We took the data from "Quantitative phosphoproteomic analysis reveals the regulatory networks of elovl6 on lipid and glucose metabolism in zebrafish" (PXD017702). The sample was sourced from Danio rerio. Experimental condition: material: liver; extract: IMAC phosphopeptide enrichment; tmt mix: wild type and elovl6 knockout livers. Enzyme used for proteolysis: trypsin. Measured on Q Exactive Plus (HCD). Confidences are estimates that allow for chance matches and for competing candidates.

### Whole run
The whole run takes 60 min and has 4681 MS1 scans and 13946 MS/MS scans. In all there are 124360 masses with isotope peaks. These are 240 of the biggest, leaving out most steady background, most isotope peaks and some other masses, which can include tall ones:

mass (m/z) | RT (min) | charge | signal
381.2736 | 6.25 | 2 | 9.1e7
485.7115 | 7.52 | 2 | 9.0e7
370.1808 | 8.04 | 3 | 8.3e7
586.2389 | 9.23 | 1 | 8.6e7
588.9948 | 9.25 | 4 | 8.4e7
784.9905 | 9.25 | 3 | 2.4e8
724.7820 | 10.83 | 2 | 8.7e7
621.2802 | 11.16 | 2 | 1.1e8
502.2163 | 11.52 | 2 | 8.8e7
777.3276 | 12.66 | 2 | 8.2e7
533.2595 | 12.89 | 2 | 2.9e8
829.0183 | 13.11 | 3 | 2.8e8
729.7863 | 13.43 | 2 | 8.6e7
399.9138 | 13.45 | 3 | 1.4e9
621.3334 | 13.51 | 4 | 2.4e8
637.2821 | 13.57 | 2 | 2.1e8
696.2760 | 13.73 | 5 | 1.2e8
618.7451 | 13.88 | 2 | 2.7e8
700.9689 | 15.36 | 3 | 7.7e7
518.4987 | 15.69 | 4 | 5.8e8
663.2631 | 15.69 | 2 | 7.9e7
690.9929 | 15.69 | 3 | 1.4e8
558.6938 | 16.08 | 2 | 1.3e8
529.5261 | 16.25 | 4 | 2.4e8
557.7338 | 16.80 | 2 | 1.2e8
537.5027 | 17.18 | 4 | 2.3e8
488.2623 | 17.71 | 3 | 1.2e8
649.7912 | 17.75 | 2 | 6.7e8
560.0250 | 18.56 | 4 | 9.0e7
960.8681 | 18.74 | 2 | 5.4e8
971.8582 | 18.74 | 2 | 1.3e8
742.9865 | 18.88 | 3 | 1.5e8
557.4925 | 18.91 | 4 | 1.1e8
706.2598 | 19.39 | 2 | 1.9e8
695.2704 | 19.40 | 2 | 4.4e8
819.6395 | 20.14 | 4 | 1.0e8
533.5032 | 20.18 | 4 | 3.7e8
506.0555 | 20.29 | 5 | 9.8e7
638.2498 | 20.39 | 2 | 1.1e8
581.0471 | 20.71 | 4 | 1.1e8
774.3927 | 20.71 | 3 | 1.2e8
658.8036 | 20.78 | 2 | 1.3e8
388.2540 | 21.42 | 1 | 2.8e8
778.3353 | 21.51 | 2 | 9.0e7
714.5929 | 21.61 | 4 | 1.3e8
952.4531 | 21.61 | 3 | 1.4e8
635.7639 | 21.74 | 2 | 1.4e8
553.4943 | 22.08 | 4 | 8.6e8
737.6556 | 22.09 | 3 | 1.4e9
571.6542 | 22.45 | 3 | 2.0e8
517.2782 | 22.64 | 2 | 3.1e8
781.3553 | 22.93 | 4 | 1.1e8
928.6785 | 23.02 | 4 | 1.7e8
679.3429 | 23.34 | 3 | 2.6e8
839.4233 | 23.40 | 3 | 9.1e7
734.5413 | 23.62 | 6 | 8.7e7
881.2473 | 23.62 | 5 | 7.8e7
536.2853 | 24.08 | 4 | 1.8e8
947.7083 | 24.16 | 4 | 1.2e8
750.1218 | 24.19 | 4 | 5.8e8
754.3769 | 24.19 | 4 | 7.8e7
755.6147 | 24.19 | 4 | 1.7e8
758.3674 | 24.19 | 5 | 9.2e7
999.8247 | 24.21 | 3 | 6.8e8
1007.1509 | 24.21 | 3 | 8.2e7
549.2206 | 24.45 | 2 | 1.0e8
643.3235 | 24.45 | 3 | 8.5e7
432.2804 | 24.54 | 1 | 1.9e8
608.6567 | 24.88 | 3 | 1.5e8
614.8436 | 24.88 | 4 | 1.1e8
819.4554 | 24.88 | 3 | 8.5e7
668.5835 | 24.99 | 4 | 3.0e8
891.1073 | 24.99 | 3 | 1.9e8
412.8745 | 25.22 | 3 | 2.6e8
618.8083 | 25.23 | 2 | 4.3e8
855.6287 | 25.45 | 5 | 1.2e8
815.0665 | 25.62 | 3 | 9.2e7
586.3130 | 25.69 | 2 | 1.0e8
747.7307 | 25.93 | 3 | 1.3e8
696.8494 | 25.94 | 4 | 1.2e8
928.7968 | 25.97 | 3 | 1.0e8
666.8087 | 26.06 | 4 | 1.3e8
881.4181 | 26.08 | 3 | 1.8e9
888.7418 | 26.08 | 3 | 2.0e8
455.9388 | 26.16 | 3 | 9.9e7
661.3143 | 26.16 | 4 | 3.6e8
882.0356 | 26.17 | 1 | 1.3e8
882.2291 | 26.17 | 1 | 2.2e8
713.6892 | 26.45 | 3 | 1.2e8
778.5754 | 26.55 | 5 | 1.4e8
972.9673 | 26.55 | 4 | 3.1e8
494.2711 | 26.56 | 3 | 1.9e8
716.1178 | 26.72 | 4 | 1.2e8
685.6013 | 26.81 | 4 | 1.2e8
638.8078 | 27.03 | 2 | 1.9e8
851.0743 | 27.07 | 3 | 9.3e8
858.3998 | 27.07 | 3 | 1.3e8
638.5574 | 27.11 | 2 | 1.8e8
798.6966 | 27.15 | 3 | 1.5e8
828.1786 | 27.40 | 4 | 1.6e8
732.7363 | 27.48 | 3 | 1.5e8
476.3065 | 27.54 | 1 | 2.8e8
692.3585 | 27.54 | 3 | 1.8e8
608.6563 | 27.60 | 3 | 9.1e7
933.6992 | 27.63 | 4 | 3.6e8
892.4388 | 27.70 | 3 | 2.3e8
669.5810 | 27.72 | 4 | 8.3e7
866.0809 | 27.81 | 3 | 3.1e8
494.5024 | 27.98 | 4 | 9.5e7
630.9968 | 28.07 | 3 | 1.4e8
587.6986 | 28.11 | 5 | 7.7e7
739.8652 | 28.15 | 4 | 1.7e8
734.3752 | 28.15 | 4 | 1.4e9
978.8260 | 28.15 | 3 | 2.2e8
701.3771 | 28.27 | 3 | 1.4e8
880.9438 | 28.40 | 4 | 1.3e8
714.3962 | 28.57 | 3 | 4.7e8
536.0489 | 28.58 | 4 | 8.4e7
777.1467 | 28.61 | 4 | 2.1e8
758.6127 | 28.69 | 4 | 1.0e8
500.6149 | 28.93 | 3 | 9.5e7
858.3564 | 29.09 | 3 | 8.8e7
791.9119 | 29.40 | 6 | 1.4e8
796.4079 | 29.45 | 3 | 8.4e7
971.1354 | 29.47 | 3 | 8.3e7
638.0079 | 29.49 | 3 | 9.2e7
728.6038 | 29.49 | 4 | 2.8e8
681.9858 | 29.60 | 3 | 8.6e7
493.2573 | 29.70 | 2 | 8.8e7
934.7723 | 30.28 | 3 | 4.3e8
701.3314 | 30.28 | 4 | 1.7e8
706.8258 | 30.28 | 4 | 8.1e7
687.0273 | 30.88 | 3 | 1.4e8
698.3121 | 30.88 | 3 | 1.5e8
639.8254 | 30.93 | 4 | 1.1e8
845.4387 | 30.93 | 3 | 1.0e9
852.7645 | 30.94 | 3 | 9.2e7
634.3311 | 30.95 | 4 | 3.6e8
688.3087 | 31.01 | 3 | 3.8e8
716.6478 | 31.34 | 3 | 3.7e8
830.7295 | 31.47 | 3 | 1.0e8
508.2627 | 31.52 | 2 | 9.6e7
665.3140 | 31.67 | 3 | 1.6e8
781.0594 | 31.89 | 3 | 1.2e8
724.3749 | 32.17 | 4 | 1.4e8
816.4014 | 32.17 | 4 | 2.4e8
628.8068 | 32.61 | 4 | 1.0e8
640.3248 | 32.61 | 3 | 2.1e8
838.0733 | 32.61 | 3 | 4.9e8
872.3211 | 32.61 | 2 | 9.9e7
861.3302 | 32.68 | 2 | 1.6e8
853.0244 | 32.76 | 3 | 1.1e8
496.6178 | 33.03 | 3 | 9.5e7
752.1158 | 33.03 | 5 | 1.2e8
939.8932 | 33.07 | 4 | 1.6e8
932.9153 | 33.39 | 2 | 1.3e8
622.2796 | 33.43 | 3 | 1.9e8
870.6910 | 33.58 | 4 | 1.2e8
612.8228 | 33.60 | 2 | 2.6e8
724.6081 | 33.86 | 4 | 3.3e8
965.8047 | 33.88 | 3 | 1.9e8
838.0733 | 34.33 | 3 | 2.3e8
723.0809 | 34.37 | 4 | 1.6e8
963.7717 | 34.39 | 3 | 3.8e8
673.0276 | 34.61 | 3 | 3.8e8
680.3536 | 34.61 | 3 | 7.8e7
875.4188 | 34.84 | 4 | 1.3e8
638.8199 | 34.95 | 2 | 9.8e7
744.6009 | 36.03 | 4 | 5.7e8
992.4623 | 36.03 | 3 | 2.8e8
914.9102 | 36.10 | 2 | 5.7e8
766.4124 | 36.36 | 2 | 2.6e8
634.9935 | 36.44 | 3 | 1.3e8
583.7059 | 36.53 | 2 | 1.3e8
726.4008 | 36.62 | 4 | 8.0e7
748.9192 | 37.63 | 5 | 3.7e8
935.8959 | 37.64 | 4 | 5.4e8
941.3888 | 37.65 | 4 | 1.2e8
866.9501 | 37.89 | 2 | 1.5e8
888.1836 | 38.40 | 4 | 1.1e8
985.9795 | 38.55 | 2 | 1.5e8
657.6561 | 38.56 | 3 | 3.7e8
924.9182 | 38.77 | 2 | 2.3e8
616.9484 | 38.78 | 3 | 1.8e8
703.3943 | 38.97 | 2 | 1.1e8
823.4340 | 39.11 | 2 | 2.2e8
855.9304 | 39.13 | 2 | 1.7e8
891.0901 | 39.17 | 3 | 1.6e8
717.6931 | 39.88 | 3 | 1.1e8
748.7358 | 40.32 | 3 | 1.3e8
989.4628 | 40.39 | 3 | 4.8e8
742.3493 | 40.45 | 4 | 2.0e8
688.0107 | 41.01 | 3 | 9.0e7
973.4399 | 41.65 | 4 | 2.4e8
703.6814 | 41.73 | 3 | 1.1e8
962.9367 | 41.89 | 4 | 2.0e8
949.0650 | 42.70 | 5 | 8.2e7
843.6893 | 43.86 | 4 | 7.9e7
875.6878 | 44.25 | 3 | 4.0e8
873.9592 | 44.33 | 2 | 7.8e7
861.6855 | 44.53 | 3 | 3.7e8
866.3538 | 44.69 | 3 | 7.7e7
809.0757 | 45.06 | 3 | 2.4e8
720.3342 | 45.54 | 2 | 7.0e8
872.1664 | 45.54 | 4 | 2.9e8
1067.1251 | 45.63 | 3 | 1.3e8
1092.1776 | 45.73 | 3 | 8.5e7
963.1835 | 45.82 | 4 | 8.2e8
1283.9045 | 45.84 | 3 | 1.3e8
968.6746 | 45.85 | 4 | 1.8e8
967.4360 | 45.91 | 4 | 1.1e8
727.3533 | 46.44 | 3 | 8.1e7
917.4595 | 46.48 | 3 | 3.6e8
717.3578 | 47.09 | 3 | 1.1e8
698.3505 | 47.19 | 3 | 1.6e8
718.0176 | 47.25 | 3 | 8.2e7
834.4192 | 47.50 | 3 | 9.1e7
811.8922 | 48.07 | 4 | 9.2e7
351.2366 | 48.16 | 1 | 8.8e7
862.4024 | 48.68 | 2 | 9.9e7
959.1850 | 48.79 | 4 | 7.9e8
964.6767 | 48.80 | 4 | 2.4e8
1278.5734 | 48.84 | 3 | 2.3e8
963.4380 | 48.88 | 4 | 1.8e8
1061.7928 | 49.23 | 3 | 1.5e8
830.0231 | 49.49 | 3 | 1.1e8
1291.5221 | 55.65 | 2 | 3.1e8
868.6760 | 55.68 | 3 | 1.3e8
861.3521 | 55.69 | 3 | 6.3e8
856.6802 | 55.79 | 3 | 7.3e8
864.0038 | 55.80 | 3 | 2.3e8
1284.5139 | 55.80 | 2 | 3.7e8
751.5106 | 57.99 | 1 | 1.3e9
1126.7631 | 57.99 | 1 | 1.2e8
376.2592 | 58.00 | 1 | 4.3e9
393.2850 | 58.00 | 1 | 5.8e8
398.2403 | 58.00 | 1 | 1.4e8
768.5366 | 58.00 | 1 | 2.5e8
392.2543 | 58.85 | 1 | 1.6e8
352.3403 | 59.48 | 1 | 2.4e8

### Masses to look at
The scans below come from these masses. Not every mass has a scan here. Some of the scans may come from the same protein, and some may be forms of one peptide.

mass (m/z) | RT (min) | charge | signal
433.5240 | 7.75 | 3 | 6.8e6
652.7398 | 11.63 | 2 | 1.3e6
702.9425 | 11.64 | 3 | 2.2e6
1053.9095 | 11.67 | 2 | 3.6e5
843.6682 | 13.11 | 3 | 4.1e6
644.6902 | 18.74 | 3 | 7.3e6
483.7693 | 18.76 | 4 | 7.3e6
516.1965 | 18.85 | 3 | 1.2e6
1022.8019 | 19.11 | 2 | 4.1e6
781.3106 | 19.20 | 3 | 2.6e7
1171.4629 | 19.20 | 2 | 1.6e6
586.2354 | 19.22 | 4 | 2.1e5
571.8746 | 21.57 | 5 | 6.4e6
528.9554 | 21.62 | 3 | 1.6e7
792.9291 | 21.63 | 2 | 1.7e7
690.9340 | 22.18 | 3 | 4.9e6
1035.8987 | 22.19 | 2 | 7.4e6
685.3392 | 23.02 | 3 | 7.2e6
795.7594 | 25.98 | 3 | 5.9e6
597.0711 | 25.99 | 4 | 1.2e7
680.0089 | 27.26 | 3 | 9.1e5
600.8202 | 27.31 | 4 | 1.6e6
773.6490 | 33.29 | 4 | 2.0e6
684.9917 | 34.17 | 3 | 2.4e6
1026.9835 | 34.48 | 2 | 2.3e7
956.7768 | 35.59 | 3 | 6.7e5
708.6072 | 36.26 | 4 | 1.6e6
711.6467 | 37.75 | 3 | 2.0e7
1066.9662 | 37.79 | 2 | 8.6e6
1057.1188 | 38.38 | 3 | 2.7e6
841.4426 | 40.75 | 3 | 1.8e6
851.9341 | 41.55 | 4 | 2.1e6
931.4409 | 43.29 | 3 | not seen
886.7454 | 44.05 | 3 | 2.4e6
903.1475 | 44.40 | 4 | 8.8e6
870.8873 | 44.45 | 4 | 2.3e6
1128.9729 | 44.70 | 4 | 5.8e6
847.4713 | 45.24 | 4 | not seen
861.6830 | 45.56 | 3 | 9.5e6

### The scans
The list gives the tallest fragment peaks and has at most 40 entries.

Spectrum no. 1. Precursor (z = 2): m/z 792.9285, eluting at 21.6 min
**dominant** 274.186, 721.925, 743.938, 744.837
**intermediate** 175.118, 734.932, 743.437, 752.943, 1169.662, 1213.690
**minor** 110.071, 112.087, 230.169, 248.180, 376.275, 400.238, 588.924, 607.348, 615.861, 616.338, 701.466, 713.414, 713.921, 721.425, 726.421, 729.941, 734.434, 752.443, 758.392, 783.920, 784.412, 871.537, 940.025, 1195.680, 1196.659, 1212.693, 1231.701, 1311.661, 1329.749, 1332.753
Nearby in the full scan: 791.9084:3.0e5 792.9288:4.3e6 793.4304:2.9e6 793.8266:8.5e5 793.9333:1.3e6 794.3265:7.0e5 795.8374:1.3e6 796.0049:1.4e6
Fragment matches: {"175.118": "y1 +R", "274.186": "y2 +V", "616.338": "y5 +NLD", "701.466": "b2 +(+229.16)-NK(+229.16)", "1311.661": "b7", "871.537": "b4-H3PO4", "1213.690": "b7-H3PO4", "607.348": "b7-H3PO4++", "743.938": "prec-H3PO4++", "783.920": "prec-H2O++", "784.412": "prec-NH3++", "112.087": "immonium R-NH3", "230.169": "intact tag"}
First choice: (+229.16)-NK(+229.16)TS(+79.97)NLDVR (70%) / (+229.16)-NK(+229.16)T(+79.97)SNLDVR (25%)
These differ only in where the modification sits.

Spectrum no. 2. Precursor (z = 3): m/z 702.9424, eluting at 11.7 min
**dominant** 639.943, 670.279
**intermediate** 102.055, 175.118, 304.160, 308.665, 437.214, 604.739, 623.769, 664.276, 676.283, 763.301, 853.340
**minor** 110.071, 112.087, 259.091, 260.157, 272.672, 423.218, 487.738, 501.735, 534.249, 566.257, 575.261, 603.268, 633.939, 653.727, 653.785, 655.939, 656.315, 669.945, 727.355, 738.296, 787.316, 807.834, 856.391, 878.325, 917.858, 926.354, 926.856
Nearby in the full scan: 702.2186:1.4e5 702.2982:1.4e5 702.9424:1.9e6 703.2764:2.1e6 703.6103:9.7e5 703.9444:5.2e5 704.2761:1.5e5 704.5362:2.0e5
Fragment matches: {"175.118": "y1 +R", "304.160": "y2 +E", "534.249": "y4 +TE", "308.665": "b3++ +(+229.16)-DRD", "437.214": "b6++ +GAE", "501.735": "b7++ +E", "566.257": "b8++ +E", "623.769": "b9++ +D", "603.268": "y5-H3PO4", "763.301": "y6-H3PO4", "878.325": "y7-H3PO4", "656.315": "b4-NH3", "727.355": "b5-NH3", "856.391": "b6-NH3", "738.296": "b11-H3PO4++", "853.340": "b13-H3PO4++", "917.858": "b14-H3PO4++", "670.279": "prec-H3PO4+++", "259.091": "int(EE)", "102.055": "immonium E", "112.087": "immonium R-NH3"}
First choice: (+229.16)-DRDGAEEEDC(+57.02)S(+79.97)TEER (98%)

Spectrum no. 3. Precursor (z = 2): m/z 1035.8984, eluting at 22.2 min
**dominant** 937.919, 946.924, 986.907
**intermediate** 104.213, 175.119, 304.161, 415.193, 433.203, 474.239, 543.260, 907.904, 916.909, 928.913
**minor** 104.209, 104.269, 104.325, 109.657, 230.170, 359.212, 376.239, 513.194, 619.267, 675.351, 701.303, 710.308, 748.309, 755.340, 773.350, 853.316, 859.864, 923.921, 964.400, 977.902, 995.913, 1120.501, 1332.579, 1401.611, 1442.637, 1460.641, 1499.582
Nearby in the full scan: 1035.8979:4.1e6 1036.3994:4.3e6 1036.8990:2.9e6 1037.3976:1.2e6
Fragment matches: {"175.119": "y1 +R", "304.161": "y2 +E", "433.203": "y3 +E", "619.267": "y5 +AD", "748.309": "y6 +E", "359.212": "b1 +(+229.16)-E", "474.239": "b2 +D", "853.316": "b5 +S(+79.97)PD", "415.193": "y3-H2O", "964.400": "y8-H3PO4", "1120.501": "y9-H3PO4", "1332.579": "y11-H3PO4", "1499.582": "y12-H3PO4", "543.260": "b3-H3PO4", "755.340": "b5-H3PO4", "986.907": "prec-H3PO4++", "230.170": "intact tag"}
First choice: (+229.16)-EDS(+79.97)PDRFS(+79.97)EADEER (99%)

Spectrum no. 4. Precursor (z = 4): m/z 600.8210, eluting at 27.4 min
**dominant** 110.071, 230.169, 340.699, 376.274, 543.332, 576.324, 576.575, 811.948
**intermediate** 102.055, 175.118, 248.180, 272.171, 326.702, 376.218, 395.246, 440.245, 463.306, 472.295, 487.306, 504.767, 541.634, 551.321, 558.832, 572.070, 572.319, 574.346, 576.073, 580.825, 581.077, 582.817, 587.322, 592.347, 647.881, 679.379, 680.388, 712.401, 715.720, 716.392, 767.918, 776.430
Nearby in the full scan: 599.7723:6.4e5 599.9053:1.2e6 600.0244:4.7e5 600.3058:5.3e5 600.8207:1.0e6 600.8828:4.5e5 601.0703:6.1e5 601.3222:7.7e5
Fragment matches: {"175.118": "y1 +R", "272.171": "y2 +P", "472.295": "b2 +(+229.16)-EL", "543.332": "b3 +A", "680.388": "b4 +H", "340.699": "b4++", "376.218": "b5++ +A", "440.245": "b6++ +Q", "504.767": "b7++ +E", "574.346": "y8-H3PO4++", "647.881": "y9-H3PO4++", "712.401": "y10-H3PO4++", "776.430": "y11-H3PO4++", "811.948": "y12-H3PO4++", "576.324": "prec-H3PO4++++", "102.055": "immonium E", "110.071": "immonium H", "230.169": "intact tag", "576.575": "prec-H3PO4++++ isotope"}
First choice: (+229.16)-ELAHAQEFAQK(+229.16)HS(+79.97)IPR (99%)

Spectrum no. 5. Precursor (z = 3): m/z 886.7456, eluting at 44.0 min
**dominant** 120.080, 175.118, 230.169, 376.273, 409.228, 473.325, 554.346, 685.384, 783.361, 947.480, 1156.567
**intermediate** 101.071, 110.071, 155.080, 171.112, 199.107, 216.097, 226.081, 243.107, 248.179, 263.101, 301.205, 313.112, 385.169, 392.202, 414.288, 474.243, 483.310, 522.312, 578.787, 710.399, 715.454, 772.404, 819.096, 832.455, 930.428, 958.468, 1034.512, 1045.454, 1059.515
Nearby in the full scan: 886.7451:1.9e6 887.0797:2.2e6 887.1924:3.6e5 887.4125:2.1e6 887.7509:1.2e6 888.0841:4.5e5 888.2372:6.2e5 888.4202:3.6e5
Fragment matches: {"175.118": "y1 +R", "409.228": "y3 +PH", "522.312": "y4 +I", "772.404": "y6 +SY", "958.468": "y8 +GE", "1059.515": "y9 +T", "1156.567": "y10 +P", "578.787": "y10++", "301.205": "b1 +(+229.16)-A", "414.288": "b2 +L", "783.361": "b5 +S(+79.97)AM", "930.428": "b6 +F", "1045.454": "b7 +D", "392.202": "y3-NH3", "483.310": "b3-H3PO4", "554.346": "b4-H3PO4", "832.455": "b6-H3PO4", "947.480": "b7-H3PO4", "1034.512": "b8-H3PO4", "171.112": "int(PT-CO)", "199.107": "int(PT)", "216.097": "int(SQ)", "243.107": "int(QN)", "263.101": "int(FD)", "385.169": "int(PTGE)", "101.071": "immonium Q", "110.071": "immonium H", "120.080": "immonium F", "230.169": "intact tag"}
First choice: (+229.16)-ALS(+79.97)AMFDSQNQPTGESYIPHR (99%)

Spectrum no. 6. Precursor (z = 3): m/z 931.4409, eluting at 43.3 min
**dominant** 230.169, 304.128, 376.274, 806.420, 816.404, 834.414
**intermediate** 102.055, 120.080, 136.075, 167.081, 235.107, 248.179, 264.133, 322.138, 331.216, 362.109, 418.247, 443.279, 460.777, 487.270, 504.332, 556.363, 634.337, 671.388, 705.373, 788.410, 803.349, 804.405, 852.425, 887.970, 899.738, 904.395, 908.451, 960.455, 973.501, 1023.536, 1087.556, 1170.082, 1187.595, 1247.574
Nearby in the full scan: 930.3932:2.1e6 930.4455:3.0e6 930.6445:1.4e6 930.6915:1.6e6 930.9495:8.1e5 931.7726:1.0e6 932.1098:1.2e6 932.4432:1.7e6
Fragment matches: {"443.279": "b2 +(+229.16)-NV", "556.363": "b3 +L", "671.388": "b4 +D", "960.455": "b6 +C(+57.02)E", "235.107": "y2-H3PO4", "322.138": "y3-H3PO4", "102.055": "immonium E", "120.080": "immonium F", "230.169": "intact tag"}
First choice: (+229.16)-NVLDC(+57.02)ETANGLK(+229.16)GGGVEAESS(+79.97)F (55%) / (+229.16)-NVLDC(+57.02)ETANGLK(+229.16)GGGVEAES(+79.97)SF (15%) / something unlisted (30%)
These differ only in where the modification sits.

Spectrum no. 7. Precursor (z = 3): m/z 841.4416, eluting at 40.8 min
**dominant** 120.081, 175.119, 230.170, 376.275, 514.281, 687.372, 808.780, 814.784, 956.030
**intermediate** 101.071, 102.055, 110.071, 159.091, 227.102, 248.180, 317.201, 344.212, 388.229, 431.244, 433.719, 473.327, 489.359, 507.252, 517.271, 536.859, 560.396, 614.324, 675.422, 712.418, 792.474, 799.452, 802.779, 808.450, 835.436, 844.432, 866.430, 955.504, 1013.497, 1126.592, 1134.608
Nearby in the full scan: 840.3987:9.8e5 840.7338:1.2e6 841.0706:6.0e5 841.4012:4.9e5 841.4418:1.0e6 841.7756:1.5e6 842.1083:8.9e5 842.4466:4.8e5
Fragment matches: {"175.119": "y1 +R", "388.229": "y3 +VN", "517.271": "y4 +E", "614.324": "y5 +P", "844.432": "y7 +VM", "687.372": "y10++ +GK(+229.16)D", "956.030": "y15++", "317.201": "b1 +(+229.16)-S", "431.244": "b2 +N", "514.281": "b3-H3PO4", "808.780": "prec-H3PO4+++", "835.436": "prec-H2O+++", "227.102": "int(PE)", "102.055": "immonium E", "230.170": "intact tag"}
First choice: (+229.16)-SNT(+79.97)PIIVDGK(+229.16)DVMPEVNR (99%)

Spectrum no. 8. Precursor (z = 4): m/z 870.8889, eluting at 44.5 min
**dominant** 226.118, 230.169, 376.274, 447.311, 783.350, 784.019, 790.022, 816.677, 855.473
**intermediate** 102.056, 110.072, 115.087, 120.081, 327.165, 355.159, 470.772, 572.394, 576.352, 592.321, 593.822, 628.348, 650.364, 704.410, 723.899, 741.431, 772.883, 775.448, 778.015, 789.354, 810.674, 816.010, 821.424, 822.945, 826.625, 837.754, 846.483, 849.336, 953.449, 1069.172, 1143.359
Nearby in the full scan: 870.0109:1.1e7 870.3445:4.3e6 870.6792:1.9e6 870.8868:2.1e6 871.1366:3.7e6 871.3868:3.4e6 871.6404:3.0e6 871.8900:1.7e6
Fragment matches: {"1143.359": "y9", "953.449": "b6", "772.883": "b11++", "821.424": "b12++ +P", "628.348": "b4-H3PO4", "741.431": "b5-H3PO4", "855.473": "b6-H3PO4", "593.822": "b9-H3PO4++", "650.364": "b10-H3PO4++", "723.899": "b11-H3PO4++", "327.165": "int(PQT)", "355.159": "int(PQE)", "592.321": "int(PPHLF)", "102.056": "immonium E", "110.072": "immonium H", "120.081": "immonium F", "230.169": "intact tag"}
First choice: (+229.16)-SIS(+79.97)EINPPHLFPQTPQEITHC(+57.02)HDEDDD (55%) / (+229.16)-S(+79.97)ISEINPPHLFPQTPQEITHC(+57.02)HDEDDD (30%)
These differ only in where the modification sits.

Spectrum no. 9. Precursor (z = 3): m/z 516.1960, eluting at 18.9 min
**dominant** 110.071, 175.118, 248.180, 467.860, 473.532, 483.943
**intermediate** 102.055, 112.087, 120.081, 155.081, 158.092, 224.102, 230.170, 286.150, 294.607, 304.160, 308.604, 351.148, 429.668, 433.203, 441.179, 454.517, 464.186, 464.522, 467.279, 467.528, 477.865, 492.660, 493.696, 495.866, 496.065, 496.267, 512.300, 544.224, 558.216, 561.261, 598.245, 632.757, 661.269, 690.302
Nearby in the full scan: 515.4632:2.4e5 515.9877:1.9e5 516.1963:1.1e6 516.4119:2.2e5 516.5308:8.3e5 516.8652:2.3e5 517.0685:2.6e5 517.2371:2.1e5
Fragment matches: nothing assigned
First choice: unassigned

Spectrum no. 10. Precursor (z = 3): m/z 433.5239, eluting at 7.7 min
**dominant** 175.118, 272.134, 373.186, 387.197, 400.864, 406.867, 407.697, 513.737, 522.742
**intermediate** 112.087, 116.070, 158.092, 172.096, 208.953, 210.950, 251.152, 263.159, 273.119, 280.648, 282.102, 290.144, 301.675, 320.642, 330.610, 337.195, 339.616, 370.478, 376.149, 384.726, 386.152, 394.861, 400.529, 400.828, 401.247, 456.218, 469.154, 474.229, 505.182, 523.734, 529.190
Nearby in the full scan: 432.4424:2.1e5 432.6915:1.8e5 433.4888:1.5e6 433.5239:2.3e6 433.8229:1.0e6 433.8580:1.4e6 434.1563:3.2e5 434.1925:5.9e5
Fragment matches: {"175.118": "y1 +R", "290.144": "y2 +D", "387.197": "y3 +P", "251.152": "b2++ +(+229.16)-DR", "373.186": "b4++ +ED", "158.092": "y1-NH3", "272.134": "y2-H2O", "273.119": "y2-NH3", "456.218": "y4-H3PO4", "407.697": "b5-H3PO4++", "513.737": "b7-H3PO4++", "400.864": "prec-H3PO4+++", "112.087": "immonium R-NH3"}
First choice: (+229.16)-DREDS(+79.97)PDR (80%) / something unlisted (20%)

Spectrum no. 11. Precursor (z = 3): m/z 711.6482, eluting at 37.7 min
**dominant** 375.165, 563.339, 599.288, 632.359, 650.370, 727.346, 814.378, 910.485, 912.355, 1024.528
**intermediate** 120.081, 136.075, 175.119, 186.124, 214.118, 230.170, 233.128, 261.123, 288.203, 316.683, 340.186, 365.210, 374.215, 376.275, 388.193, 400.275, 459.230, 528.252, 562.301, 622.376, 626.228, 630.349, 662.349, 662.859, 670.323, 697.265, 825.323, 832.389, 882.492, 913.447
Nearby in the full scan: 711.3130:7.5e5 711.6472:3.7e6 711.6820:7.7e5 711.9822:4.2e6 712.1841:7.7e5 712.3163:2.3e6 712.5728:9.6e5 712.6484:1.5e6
Fragment matches: {"175.119": "y1 +R", "400.275": "b2 +(+229.16)-GL", "563.339": "b3 +Y", "650.370": "b4 +S", "910.485": "b6 +PY", "1024.528": "b7 +N", "388.193": "y4-H3PO4", "459.230": "y5-H3PO4", "626.228": "y6-H3PO4", "697.265": "y7-H3PO4", "825.323": "y9-H3PO4", "912.355": "y10-H3PO4", "632.359": "b4-H2O", "622.376": "a4", "882.492": "a6", "186.124": "int(NV-CO)", "214.118": "int(NV)", "233.128": "int(PY-CO)", "261.123": "int(PY)", "375.165": "int(PYN)", "136.075": "immonium Y", "230.170": "intact tag"}
First choice: (+229.16)-GLYSPYNVSGAAS(+79.97)ASGS(+79.97)R (55%) / (+229.16)-GLYSPYNVSGAAS(+79.97)AS(+79.97)GSR (45%)
These differ only in where the modification sits.

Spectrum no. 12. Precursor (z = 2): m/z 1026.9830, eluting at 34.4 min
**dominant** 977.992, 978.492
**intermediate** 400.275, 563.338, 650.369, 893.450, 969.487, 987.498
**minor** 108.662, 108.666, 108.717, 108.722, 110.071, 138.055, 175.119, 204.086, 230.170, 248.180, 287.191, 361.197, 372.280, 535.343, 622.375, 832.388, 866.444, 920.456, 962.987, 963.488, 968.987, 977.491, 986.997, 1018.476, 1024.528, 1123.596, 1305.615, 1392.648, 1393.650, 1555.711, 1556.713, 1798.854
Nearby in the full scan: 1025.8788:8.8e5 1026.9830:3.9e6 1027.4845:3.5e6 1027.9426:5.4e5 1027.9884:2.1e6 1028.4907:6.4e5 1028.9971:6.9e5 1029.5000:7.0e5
Fragment matches: {"175.119": "y1 +R", "287.191": "b1 +(+229.16)-G", "400.275": "b2 +L", "563.338": "b3 +Y", "650.369": "b4 +S", "1024.528": "b7 +PYN", "1123.596": "b8 +V", "832.388": "y10-H3PO4", "1305.615": "y14-H3PO4", "1392.648": "y15-H3PO4", "1555.711": "y16-H3PO4", "372.280": "a2", "535.343": "a3", "622.375": "a4", "977.992": "prec-H3PO4++", "1018.476": "prec-NH3++", "230.170": "intact tag", "978.492": "prec-H3PO4++ isotope", "1393.650": "y15-H3PO4 isotope", "1556.713": "y16-H3PO4 isotope"}
First choice: (+229.16)-GLYSPYNVS(+79.97)GAASASGSR (30%) / (+229.16)-GLYSPYNVSGAAS(+79.97)ASGSR (20%) / (+229.16)-GLYSPYNVSGAASAS(+79.97)GSR (20%) / (+229.16)-GLYSPYNVSGAASASGS(+79.97)R (15%)
These differ only in where the modification sits.

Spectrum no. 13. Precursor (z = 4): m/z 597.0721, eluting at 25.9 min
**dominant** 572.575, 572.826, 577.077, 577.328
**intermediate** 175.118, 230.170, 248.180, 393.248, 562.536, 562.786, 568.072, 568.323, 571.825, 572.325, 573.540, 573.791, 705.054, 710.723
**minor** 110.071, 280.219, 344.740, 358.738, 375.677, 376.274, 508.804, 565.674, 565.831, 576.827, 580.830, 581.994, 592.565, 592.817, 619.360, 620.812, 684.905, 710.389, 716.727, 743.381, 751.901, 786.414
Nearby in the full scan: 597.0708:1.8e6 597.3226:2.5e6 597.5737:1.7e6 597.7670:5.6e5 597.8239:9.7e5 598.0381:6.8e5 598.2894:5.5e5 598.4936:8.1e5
Fragment matches: {"175.118": "y1 +R", "508.804": "y6++", "751.901": "y10++", "358.738": "b2++ +(+229.16)-K(+229.16)E", "620.812": "b6++", "743.381": "y10-NH3++", "786.414": "y11-H3PO4++", "393.248": "b3-H3PO4++", "571.825": "b6-H3PO4++", "572.575": "prec-H3PO4++++", "592.565": "prec-H2O++++", "592.817": "prec-NH3++++", "230.170": "intact tag", "572.826": "prec-H3PO4++++ isotope"}
First choice: (+229.16)-K(+229.16)ES(+79.97)LEDENLK(+229.16)QER (90%)

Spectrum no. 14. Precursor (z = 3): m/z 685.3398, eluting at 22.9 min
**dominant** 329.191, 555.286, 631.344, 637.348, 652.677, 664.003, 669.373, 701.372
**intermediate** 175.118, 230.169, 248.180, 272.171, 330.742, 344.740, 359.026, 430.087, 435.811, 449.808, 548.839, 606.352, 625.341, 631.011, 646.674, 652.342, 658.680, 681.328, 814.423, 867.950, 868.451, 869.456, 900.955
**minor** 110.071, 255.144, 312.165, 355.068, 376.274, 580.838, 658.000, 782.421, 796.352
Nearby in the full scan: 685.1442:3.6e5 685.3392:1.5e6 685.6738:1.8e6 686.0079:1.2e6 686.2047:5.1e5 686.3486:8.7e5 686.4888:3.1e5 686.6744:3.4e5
Fragment matches: {"175.118": "y1 +R", "272.171": "y2 +P", "329.191": "y3 +G", "555.286": "y5 +PE", "344.740": "b2++ +(+229.16)-TK(+229.16)", "449.808": "b4++ +PL", "580.838": "b6++ +M(+15.99)D", "255.144": "y2-NH3", "312.165": "y3-NH3", "681.328": "y7-H3PO4", "796.352": "y8-H3PO4", "701.372": "b9-H3PO4++", "814.423": "b11-H3PO4++", "652.677": "prec-H3PO4+++", "664.003": "prec-CH4SO+++", "230.169": "intact tag"}
First choice: (+229.16)-TK(+229.16)PLM(+15.99)DDGS(+79.97)PEGPR (99%)

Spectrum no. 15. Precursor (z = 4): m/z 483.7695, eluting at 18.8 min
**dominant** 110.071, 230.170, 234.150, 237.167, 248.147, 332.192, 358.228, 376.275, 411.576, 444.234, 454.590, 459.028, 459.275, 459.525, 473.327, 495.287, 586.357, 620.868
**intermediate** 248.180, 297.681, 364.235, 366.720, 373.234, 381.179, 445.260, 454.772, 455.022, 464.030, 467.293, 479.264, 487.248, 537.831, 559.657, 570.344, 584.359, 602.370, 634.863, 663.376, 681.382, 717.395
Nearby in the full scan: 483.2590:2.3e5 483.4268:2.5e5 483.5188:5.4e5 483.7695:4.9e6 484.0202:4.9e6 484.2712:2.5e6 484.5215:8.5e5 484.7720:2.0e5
Fragment matches: {"376.275": "y1 +K(+229.16)", "473.327": "y2 +P", "237.167": "y2++", "602.370": "y3 +E", "717.395": "y4 +D", "537.831": "y5++ +K(+229.16)", "586.357": "y6++ +P", "358.228": "b1 +(+229.16)-Q", "495.287": "b2 +H", "248.147": "b2++", "297.681": "b3++ +V", "381.179": "b4++ +S(+79.97)", "444.234": "b7+++ +PK(+229.16)D", "487.248": "b8+++ +E", "584.359": "y3-H2O", "620.868": "y7-H3PO4++", "663.376": "b4-H3PO4", "332.192": "b4-H3PO4++", "681.382": "b8-H3PO4++", "467.293": "a2", "459.275": "prec-H3PO4++++", "479.264": "prec-H2O++++", "570.344": "int(PK(+229.16)D)", "110.071": "immonium H", "230.170": "intact tag", "459.525": "prec-H3PO4++++ isotope"}
First choice: (+229.16)-QHVS(+79.97)PK(+229.16)DEPK(+229.16) (99%)

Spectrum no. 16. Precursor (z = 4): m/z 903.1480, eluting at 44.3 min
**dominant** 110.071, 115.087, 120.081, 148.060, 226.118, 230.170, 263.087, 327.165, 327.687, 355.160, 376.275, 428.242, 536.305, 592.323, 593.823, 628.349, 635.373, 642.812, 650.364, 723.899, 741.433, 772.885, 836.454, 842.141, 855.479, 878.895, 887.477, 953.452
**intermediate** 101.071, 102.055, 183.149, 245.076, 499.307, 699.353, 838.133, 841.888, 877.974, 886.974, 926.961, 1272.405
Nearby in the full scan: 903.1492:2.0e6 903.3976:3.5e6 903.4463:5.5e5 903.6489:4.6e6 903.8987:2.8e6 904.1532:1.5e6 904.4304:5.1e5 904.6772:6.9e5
Fragment matches: {"148.060": "y1 +E", "263.087": "y2 +D", "1272.405": "y10", "953.452": "b6", "642.812": "b9++ +PPH", "699.353": "b10++ +L", "772.885": "b11++ +F", "245.076": "y2-H2O", "499.307": "b3-H3PO4", "628.349": "b4-H3PO4", "741.433": "b5-H3PO4", "855.479": "b6-H3PO4", "593.823": "b9-H3PO4++", "650.364": "b10-H3PO4++", "723.899": "b11-H3PO4++", "836.454": "b13-H3PO4++", "886.974": "b14-H3PO4++", "926.961": "b14-H2O++", "226.118": "int(PQ)", "327.165": "int(PQT)", "355.160": "int(PQE)", "592.323": "int(PPHLF)", "101.071": "immonium Q", "102.055": "immonium E", "110.071": "immonium H", "120.081": "immonium F", "230.170": "intact tag", "887.477": "b14-H3PO4++ isotope"}
First choice: (+229.16)-SIS(+79.97)EINPPHLFPQTPQEITHC(+57.02)HDEDDDE (65%) / (+229.16)-S(+79.97)ISEINPPHLFPQTPQEITHC(+57.02)HDEDDDE (25%)
These differ only in where the modification sits.

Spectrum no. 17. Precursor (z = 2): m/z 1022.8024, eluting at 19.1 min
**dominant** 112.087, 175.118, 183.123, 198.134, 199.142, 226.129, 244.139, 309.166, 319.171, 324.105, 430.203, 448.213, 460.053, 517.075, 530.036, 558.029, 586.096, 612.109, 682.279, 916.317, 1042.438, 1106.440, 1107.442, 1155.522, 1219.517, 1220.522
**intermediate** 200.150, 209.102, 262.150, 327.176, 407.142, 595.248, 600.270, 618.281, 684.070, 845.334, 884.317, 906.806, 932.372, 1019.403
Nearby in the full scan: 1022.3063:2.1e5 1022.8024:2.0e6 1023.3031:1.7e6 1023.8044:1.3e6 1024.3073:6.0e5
Fragment matches: nothing assigned
First choice: unidentified

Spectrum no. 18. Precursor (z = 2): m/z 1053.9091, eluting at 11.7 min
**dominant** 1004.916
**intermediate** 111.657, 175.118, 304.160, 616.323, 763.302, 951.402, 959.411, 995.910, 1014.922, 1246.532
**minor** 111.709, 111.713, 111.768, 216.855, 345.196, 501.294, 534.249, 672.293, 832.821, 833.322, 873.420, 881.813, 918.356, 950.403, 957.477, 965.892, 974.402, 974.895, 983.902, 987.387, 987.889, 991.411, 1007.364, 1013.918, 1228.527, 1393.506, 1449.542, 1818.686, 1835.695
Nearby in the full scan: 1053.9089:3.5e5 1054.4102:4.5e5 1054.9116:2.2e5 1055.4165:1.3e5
The same neutral mass as scan 2, at another charge and at about the same time. Recurring here: that scan's y1, y2 and y4.
Fragment matches: {"175.118": "y1 +R", "304.160": "y2 +E", "534.249": "y4 +TE", "881.813": "y14++", "345.196": "b1 +(+229.16)-D", "501.294": "b2 +R", "616.323": "b3 +D", "873.420": "b6 +GAE", "1246.532": "b9 +EED", "763.302": "y6-H3PO4", "1007.364": "y8-H3PO4", "1393.506": "y12-H3PO4", "832.821": "y14-H3PO4++", "1228.527": "b9-H2O", "1004.916": "prec-H3PO4++", "833.322": "y14-H3PO4++ isotope"}
First choice: (+229.16)-DRDGAEEEDC(+57.02)S(+79.97)TEER (98%)

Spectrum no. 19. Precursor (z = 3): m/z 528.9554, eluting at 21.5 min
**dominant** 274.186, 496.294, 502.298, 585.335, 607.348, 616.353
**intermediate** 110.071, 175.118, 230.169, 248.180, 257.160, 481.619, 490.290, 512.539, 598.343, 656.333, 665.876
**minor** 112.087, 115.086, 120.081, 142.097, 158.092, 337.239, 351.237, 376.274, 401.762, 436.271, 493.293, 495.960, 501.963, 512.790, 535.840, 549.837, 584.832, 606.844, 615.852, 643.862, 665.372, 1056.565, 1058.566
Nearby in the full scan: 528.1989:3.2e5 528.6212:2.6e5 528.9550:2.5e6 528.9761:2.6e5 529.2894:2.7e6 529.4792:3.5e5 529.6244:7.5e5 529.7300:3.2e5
Fragment matches: {"175.118": "y1 +R", "274.186": "y2 +V", "502.298": "y4 +LD", "351.237": "b2++ +(+229.16)-NK(+229.16)", "401.762": "b3++ +T", "656.333": "b7++", "158.092": "y1-NH3", "257.160": "y2-NH3", "436.271": "b4-H3PO4++", "493.293": "b5-H3PO4++", "549.837": "b6-H3PO4++", "607.348": "b7-H3PO4++", "496.294": "prec-H3PO4+++", "112.087": "immonium R-NH3", "230.169": "intact tag"}
First choice: (+229.16)-NK(+229.16)TS(+79.97)NLDVR (95%)

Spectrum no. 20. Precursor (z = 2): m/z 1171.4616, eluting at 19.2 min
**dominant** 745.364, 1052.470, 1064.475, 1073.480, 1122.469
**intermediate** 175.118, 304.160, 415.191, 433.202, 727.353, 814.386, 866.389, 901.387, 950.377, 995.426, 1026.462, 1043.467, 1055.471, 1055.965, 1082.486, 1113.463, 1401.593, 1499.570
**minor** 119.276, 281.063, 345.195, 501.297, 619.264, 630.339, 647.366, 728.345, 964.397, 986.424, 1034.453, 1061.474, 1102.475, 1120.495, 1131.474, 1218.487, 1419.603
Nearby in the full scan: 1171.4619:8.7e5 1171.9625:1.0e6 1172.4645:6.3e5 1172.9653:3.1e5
Against scan 3, this peptide measures about 271.13 Da heavier. The peaks in common include scan 3's y1, y2, y3 and y5. Moved by the same mass: that scan's b1 to 630.339 (b3 here), b2 to 745.364 (b4 here).
Fragment matches: {"175.118": "y1 +R", "304.160": "y2 +E", "433.202": "y3 +E", "619.264": "y5 +AD", "345.195": "b1 +(+229.16)-D", "501.297": "b2 +R", "630.339": "b3 +E", "745.364": "b4 +D", "415.191": "y3-H2O", "964.397": "y8-H3PO4", "1120.495": "y9-H3PO4", "1499.570": "y12-H3PO4", "950.377": "y15-H3PO4++", "727.353": "b4-H2O", "814.386": "b5-H3PO4", "1026.462": "b7-H3PO4", "1122.469": "prec-H3PO4++"}
First choice: (+229.16)-DREDS(+79.97)PDRFS(+79.97)EADEER (99%)

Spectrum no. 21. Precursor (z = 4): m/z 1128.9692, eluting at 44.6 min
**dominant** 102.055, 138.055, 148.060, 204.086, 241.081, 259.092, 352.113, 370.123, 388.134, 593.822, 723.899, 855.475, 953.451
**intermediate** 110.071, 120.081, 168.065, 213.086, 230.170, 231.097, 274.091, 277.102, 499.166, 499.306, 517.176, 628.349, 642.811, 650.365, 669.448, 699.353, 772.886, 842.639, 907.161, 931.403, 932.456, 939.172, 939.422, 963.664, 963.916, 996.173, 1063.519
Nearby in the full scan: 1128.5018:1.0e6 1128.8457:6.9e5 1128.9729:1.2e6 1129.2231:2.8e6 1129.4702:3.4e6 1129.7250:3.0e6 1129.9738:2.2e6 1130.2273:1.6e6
Fragment matches: {"148.060": "y1 +E", "277.102": "y2 +E", "953.451": "b6", "642.811": "b9++ +PPH", "699.353": "b10++ +L", "772.886": "b11++ +F", "259.092": "y2-H2O", "388.134": "y3-H2O", "517.176": "y4-H2O", "499.306": "b3-H3PO4", "628.349": "b4-H3PO4", "855.475": "b6-H3PO4", "593.822": "b9-H3PO4++", "650.365": "b10-H3PO4++", "723.899": "b11-H3PO4++", "102.055": "immonium E", "110.071": "immonium H", "120.081": "immonium F", "230.170": "intact tag"}
First choice: (+229.16)-SIS(+79.97)EINPPHLFPQTPQEITHC(+57.02)HDEDDDEEEEEEEE (50%) / (+229.16)-S(+79.97)ISEINPPHLFPQTPQEITHC(+57.02)HDEDDDEEEEEEEE (10%) / something unlisted (40%)
These differ only in where the modification sits.

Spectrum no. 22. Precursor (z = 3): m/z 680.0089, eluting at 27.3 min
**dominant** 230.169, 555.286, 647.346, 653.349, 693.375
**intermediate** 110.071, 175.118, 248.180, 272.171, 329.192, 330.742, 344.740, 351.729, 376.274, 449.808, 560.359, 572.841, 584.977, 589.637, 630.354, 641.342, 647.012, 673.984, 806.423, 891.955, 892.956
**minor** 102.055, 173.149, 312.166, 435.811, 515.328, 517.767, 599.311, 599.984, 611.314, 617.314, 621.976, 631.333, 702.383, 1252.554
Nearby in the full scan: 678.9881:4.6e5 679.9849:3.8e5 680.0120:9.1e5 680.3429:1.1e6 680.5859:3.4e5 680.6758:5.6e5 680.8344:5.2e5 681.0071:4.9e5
Against scan 14, this peptide measures about 15.99 Da lighter. The peaks in common include scan 14's b2++, b4++, y1, y2, y3 and y5. Shifted by that mass, divided by the ion's charge: scan 14's b6++ to 572.841.
Fragment matches: {"175.118": "y1 +R", "272.171": "y2 +P", "329.192": "y3 +G", "555.286": "y5 +PE", "344.740": "b2++ +(+229.16)-TK(+229.16)", "449.808": "b4++ +PL", "515.328": "b5++ +M", "572.841": "b6++ +D", "630.354": "b7++ +D", "312.166": "y3-NH3", "1252.554": "y12-H3PO4", "693.375": "b9-H3PO4++", "806.423": "b11-H3PO4++", "647.346": "prec-H3PO4+++", "102.055": "immonium E", "230.169": "intact tag"}
First choice: (+229.16)-TK(+229.16)PLMDDGS(+79.97)PEGPR (99%)

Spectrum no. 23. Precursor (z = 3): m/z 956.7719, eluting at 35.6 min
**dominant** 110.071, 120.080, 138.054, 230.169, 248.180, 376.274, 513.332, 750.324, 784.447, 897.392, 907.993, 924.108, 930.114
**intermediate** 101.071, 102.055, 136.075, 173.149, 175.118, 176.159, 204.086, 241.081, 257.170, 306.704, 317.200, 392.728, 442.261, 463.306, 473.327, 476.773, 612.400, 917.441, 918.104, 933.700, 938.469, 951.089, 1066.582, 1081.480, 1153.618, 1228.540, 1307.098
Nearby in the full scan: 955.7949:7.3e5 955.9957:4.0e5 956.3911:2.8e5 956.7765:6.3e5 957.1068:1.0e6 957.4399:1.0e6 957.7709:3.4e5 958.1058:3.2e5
Fragment matches: {"376.274": "y1 +K(+229.16)", "513.332": "y2 +H", "257.170": "y2++", "612.400": "y3 +V", "306.704": "y3++", "784.447": "y5 +GD", "392.728": "y5++", "442.261": "y6++ +V", "317.200": "b1 +(+229.16)-S", "750.324": "b5", "897.392": "b6 +F", "1081.480": "b8 +PS", "1228.540": "b9 +F", "476.773": "y7-H3PO4++", "1066.582": "y8-H3PO4", "1153.618": "y9-H3PO4", "924.108": "prec-H3PO4+++", "951.089": "prec-NH3+++", "101.071": "immonium Q", "110.071": "immonium H", "120.080": "immonium F", "230.169": "intact tag"}
First choice: (+229.16)-SC(+57.02)SADFPSFSSSQSNS(+79.97)VGDVHK(+229.16) (90%)

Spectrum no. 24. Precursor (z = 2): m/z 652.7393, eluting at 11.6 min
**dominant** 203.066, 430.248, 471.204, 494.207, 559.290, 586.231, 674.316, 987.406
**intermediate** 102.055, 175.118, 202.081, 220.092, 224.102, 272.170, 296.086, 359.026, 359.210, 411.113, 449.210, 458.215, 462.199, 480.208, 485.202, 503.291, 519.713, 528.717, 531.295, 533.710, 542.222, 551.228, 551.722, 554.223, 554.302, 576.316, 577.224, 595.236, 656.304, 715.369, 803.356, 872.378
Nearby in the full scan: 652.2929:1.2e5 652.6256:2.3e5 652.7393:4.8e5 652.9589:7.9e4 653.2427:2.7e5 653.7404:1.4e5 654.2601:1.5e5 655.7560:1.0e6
Fragment matches: {"220.092": "y2 +NS", "359.210": "b1 +(+229.16)-E", "430.248": "b2 +A", "559.290": "b3 +E", "674.316": "b4 +D", "803.356": "b5 +E", "202.081": "y2-H2O", "203.066": "y2-NH3", "656.304": "b4-H2O", "872.378": "b6-H3PO4", "987.406": "b7-H3PO4", "531.295": "a3", "102.055": "immonium E"}
First choice: (+229.16)-EAEDES(+79.97)DNS (98%)

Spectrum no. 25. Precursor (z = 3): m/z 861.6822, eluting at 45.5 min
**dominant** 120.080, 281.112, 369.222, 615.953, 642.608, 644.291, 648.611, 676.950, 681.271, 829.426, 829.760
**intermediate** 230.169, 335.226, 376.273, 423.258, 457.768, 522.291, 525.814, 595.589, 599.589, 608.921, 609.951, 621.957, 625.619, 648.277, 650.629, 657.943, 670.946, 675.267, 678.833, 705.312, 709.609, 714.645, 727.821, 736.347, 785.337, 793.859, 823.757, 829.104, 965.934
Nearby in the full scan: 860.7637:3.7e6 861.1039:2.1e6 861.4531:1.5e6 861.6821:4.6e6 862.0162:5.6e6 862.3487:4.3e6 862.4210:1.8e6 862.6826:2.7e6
Fragment matches: nothing assigned
First choice: not identified

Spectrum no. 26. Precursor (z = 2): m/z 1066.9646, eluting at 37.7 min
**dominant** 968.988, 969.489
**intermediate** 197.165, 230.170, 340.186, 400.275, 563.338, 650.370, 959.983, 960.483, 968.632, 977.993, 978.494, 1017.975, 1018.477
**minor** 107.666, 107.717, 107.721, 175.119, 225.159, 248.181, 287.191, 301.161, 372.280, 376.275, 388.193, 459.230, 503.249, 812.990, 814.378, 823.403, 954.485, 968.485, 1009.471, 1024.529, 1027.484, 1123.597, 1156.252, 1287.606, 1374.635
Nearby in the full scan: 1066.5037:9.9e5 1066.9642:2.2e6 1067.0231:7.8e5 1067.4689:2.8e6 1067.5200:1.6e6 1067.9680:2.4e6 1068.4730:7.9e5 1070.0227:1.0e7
Fragment matches: {"175.119": "y1 +R", "287.191": "b1 +(+229.16)-G", "400.275": "b2 +L", "563.338": "b3 +Y", "650.370": "b4 +S", "1024.529": "b7 +PYN", "1123.597": "b8 +V", "301.161": "y3-H3PO4", "388.193": "y4-H3PO4", "459.230": "y5-H3PO4", "372.280": "a2", "1017.975": "prec-H3PO4++", "230.170": "intact tag", "1018.477": "prec-H3PO4++ isotope"}
First choice: (+229.16)-GLYSPYNVS(+79.97)GAASASGS(+79.97)R (45%) / (+229.16)-GLYSPYNVSGAAS(+79.97)ASGS(+79.97)R (25%) / (+229.16)-GLYSPYNVS(+79.97)GAASAS(+79.97)GSR (15%) / (+229.16)-GLYSPYNVSGAAS(+79.97)AS(+79.97)GSR (5%)
These differ only in where the modification sits.

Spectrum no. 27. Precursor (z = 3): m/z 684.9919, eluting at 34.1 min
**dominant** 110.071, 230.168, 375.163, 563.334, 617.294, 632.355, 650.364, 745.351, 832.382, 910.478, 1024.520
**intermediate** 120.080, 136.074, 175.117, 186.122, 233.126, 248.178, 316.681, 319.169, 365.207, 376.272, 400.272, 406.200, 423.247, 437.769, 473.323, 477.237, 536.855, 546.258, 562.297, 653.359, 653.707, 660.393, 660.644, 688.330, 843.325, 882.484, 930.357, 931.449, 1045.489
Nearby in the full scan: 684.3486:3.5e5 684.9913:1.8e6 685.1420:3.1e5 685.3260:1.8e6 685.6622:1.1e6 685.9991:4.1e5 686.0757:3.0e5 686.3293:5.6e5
Fragment matches: {"175.117": "y1 +R", "319.169": "y3 +GS", "406.200": "y4 +S", "477.237": "y5 +A", "843.325": "y9", "930.357": "y10 +S", "400.272": "b2 +(+229.16)-GL", "563.334": "b3 +Y", "650.364": "b4 +S", "910.478": "b6 +PY", "1024.520": "b7 +N", "546.258": "y6-H3PO4", "617.294": "y7-H3PO4", "688.330": "y8-H3PO4", "745.351": "y9-H3PO4", "832.382": "y10-H3PO4", "931.449": "y11-H3PO4", "1045.489": "y12-H3PO4", "632.355": "b4-H2O", "882.484": "a6", "375.163": "int(PYN)", "136.074": "immonium Y", "230.168": "intact tag"}
First choice: (+229.16)-GLYSPYNVSGAAS(+79.97)ASGSR (99%)

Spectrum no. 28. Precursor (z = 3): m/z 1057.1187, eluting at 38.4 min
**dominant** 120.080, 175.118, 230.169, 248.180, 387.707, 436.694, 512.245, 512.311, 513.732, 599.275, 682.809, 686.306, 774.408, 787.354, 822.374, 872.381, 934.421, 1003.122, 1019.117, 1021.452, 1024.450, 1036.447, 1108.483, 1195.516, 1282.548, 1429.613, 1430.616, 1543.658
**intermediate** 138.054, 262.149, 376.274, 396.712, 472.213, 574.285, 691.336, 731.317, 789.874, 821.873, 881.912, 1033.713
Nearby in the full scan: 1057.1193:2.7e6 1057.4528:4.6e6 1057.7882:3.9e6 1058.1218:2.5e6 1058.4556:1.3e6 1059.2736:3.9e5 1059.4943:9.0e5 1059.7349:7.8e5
Fragment matches: {"175.118": "y1 +R", "262.149": "y2 +S", "512.245": "y4 +SY", "599.275": "y5 +S", "686.306": "y6 +S", "787.354": "y7 +T", "934.421": "y8 +F", "1021.452": "y9 +S", "1108.483": "y10 +S", "1195.516": "y11 +S", "1282.548": "y12 +S", "1429.613": "y13 +F", "1543.658": "y14 +N", "872.381": "b5", "436.694": "b5++", "472.213": "b6++ +A", "512.311": "b3-H3PO4", "774.408": "b5-H3PO4", "387.707": "b5-H3PO4++", "513.732": "b7-H2O++", "574.285": "b10-H3PO4++", "691.336": "b12-H3PO4++", "731.317": "b12-H2O++", "821.873": "b14-H3PO4++", "1024.450": "prec-H3PO4+++", "120.080": "immonium F", "230.169": "intact tag", "822.374": "b14-H3PO4++ isotope", "1430.616": "y13 isotope"}
First choice: (+229.16)-RGS(+79.97)FDATGSGFSM(+15.99)NFSSSSFTSSSYSR (99%)

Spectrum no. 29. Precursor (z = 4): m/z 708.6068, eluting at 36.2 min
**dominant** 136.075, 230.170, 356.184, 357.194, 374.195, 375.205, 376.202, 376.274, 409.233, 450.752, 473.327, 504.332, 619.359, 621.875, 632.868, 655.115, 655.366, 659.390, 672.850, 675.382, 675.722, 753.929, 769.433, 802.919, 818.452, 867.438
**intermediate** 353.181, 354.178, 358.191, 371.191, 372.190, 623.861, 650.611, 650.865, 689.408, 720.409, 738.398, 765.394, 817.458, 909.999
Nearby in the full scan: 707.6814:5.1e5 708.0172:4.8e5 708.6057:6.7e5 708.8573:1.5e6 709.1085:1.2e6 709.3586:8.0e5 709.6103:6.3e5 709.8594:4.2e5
Fragment matches: {"376.274": "y1 +K(+229.16)", "504.332": "y2 +Q", "619.359": "y3 +D", "720.409": "y4 +T", "817.458": "y5 +P", "409.233": "y5++", "621.875": "b7++", "450.752": "y6-H3PO4++", "769.433": "b10-H3PO4++", "230.170": "intact tag"}
First choice: (+229.16)-LDAENIK(+229.16)PES(+79.97)PTT(+79.97)PTDQK(+229.16) (85%) / something unlisted (15%)

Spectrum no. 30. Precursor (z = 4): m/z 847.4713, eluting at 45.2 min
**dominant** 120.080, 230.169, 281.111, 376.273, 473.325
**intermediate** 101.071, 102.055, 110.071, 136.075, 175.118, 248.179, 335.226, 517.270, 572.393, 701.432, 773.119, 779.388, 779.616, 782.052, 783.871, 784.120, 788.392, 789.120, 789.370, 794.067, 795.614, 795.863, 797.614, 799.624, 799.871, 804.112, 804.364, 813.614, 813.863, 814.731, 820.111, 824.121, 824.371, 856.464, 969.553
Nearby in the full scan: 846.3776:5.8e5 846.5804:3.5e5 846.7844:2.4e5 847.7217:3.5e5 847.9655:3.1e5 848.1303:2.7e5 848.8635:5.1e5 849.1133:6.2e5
Fragment matches: {"376.273": "y1 +K(+229.16)", "473.325": "y2 +P", "572.393": "y3 +V", "701.432": "y4 +E", "856.464": "b7", "969.553": "b8 +L", "101.071": "immonium Q", "102.055": "immonium E", "230.169": "intact tag"}
First choice: (+229.16)-EAQAVAGLPK(+229.16)NS(+79.97)LELVQDQGVEVPK(+229.16) (90%)

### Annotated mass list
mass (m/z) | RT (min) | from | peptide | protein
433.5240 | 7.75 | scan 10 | (+229.16)-DREDS(+79.97)PDR (uncertain) | clint1a, if the peptide is right
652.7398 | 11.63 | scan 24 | (+229.16)-EAEDES(+79.97)DNS | eif4g1b
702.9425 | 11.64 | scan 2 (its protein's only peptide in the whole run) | (+229.16)-DRDGAEEEDC(+57.02)S(+79.97)TEER | edem3 (rests on one peptide)
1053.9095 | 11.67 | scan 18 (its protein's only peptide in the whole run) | (+229.16)-DRDGAEEEDC(+57.02)S(+79.97)TEER | edem3 (rests on one peptide)
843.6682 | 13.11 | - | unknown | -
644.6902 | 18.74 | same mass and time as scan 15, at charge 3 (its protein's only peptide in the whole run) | (+229.16)-QHVS(+79.97)PK(+229.16)DEPK(+229.16) | ccnk (rests on one peptide)
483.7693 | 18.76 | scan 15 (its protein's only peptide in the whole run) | (+229.16)-QHVS(+79.97)PK(+229.16)DEPK(+229.16) | ccnk (rests on one peptide)
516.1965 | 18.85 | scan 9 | unknown | -
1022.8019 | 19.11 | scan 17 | unknown | -
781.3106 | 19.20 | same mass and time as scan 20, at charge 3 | (+229.16)-DREDS(+79.97)PDRFS(+79.97)EADEER | clint1a
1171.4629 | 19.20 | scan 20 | (+229.16)-DREDS(+79.97)PDRFS(+79.97)EADEER | clint1a
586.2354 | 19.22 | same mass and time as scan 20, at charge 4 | (+229.16)-DREDS(+79.97)PDRFS(+79.97)EADEER | clint1a
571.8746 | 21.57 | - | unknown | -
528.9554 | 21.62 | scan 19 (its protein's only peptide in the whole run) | (+229.16)-NK(+229.16)TS(+79.97)NLDVR | utrn (rests on one peptide)
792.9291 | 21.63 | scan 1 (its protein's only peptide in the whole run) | (+229.16)-NK(+229.16)TS(+79.97)NLDVR (site uncertain) | utrn (rests on one peptide)
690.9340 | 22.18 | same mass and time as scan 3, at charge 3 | (+229.16)-EDS(+79.97)PDRFS(+79.97)EADEER | clint1a
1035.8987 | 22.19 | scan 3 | (+229.16)-EDS(+79.97)PDRFS(+79.97)EADEER | clint1a
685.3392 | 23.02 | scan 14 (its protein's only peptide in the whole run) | (+229.16)-TK(+229.16)PLM(+15.99)DDGS(+79.97)PEGPR | map7d3 (rests on one peptide)
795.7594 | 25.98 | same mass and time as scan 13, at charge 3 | (+229.16)-K(+229.16)ES(+79.97)LEDENLK(+229.16)QER | slc38a10
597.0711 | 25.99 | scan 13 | (+229.16)-K(+229.16)ES(+79.97)LEDENLK(+229.16)QER | slc38a10
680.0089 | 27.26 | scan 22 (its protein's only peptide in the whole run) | (+229.16)-TK(+229.16)PLMDDGS(+79.97)PEGPR | map7d3 (rests on one peptide)
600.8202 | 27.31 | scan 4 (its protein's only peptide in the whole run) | (+229.16)-ELAHAQEFAQK(+229.16)HS(+79.97)IPR | dhdh (rests on one peptide)
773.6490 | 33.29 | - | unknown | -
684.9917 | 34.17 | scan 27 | (+229.16)-GLYSPYNVSGAAS(+79.97)ASGSR | plecb
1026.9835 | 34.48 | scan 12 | (+229.16)-GLYSPYNVS(+79.97)GAASASGSR (site uncertain) | plecb
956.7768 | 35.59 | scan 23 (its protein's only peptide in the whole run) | (+229.16)-SC(+57.02)SADFPSFSSSQSNS(+79.97)VGDVHK(+229.16) | agfg1a (rests on one peptide)
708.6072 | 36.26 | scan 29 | (+229.16)-LDAENIK(+229.16)PES(+79.97)PTT(+79.97)PTDQK(+229.16) | eif4g1b
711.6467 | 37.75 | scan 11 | (+229.16)-GLYSPYNVSGAAS(+79.97)ASGS(+79.97)R (site uncertain) | plecb
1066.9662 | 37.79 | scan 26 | (+229.16)-GLYSPYNVS(+79.97)GAASASGS(+79.97)R (site uncertain) | plecb
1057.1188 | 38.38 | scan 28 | (+229.16)-RGS(+79.97)FDATGSGFSM(+15.99)NFSSSSFTSSSYSR | plecb
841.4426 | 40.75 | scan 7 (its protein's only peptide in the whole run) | (+229.16)-SNT(+79.97)PIIVDGK(+229.16)DVMPEVNR | gpia (rests on one peptide)
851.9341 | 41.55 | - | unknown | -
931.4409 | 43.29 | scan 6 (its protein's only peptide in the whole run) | (+229.16)-NVLDC(+57.02)ETANGLK(+229.16)GGGVEAESS(+79.97)F (uncertain) | slc2a9l2, if the peptide is right (rests on one peptide)
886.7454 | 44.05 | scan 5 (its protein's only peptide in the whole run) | (+229.16)-ALS(+79.97)AMFDSQNQPTGESYIPHR | ppip5k1a (rests on one peptide)
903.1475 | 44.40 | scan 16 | (+229.16)-SIS(+79.97)EINPPHLFPQTPQEITHC(+57.02)HDEDDDE (site uncertain) | nt5c2a
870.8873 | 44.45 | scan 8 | (+229.16)-SIS(+79.97)EINPPHLFPQTPQEITHC(+57.02)HDEDDD (site uncertain) | nt5c2a
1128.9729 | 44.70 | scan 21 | (+229.16)-SIS(+79.97)EINPPHLFPQTPQEITHC(+57.02)HDEDDDEEEEEEEE (only a guess) | nt5c2a, if the peptide is right
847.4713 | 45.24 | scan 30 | (+229.16)-EAQAVAGLPK(+229.16)NS(+79.97)LELVQDQGVEVPK(+229.16) | slc38a10
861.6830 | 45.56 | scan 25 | unknown | -

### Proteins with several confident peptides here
- Scans 3 and 20: 2 peptides of Clathrin interactor 1a (clint1a, Q6DRL7). These scans cover residues 225-240 of its 633 residues. Scan 10 may belong here too.
- Scans 8 and 16: 2 peptides of Cytosolic purine 5'-nucleotidase (nt5c2a, A0A8M2B3I7). These scans cover residues 540-567 of its 574 residues. Scan 21 may belong here too.
- Scans 11, 12, 26, 27 and 28: 2 peptides of Plectin isoform X20 (plecb, A0AC58HIG0). These scans cover residues 4484-4501 and 4514-4540 of its 4542 residues.
- Scans 13 and 30: 2 peptides of Solute carrier family 38 member 10 isoform X2 (slc38a10, A0A8M6Z226). These scans cover residues 799-823 and 982-994 of its 1132 residues.
- Scans 24 and 29: 2 peptides of Eukaryotic translation initiation factor 4 gamma 1-like isoform X1 (eif4g1b, A0AC58HE06). These scans cover residues 643-660 and 1685-1693 of its 1693 residues.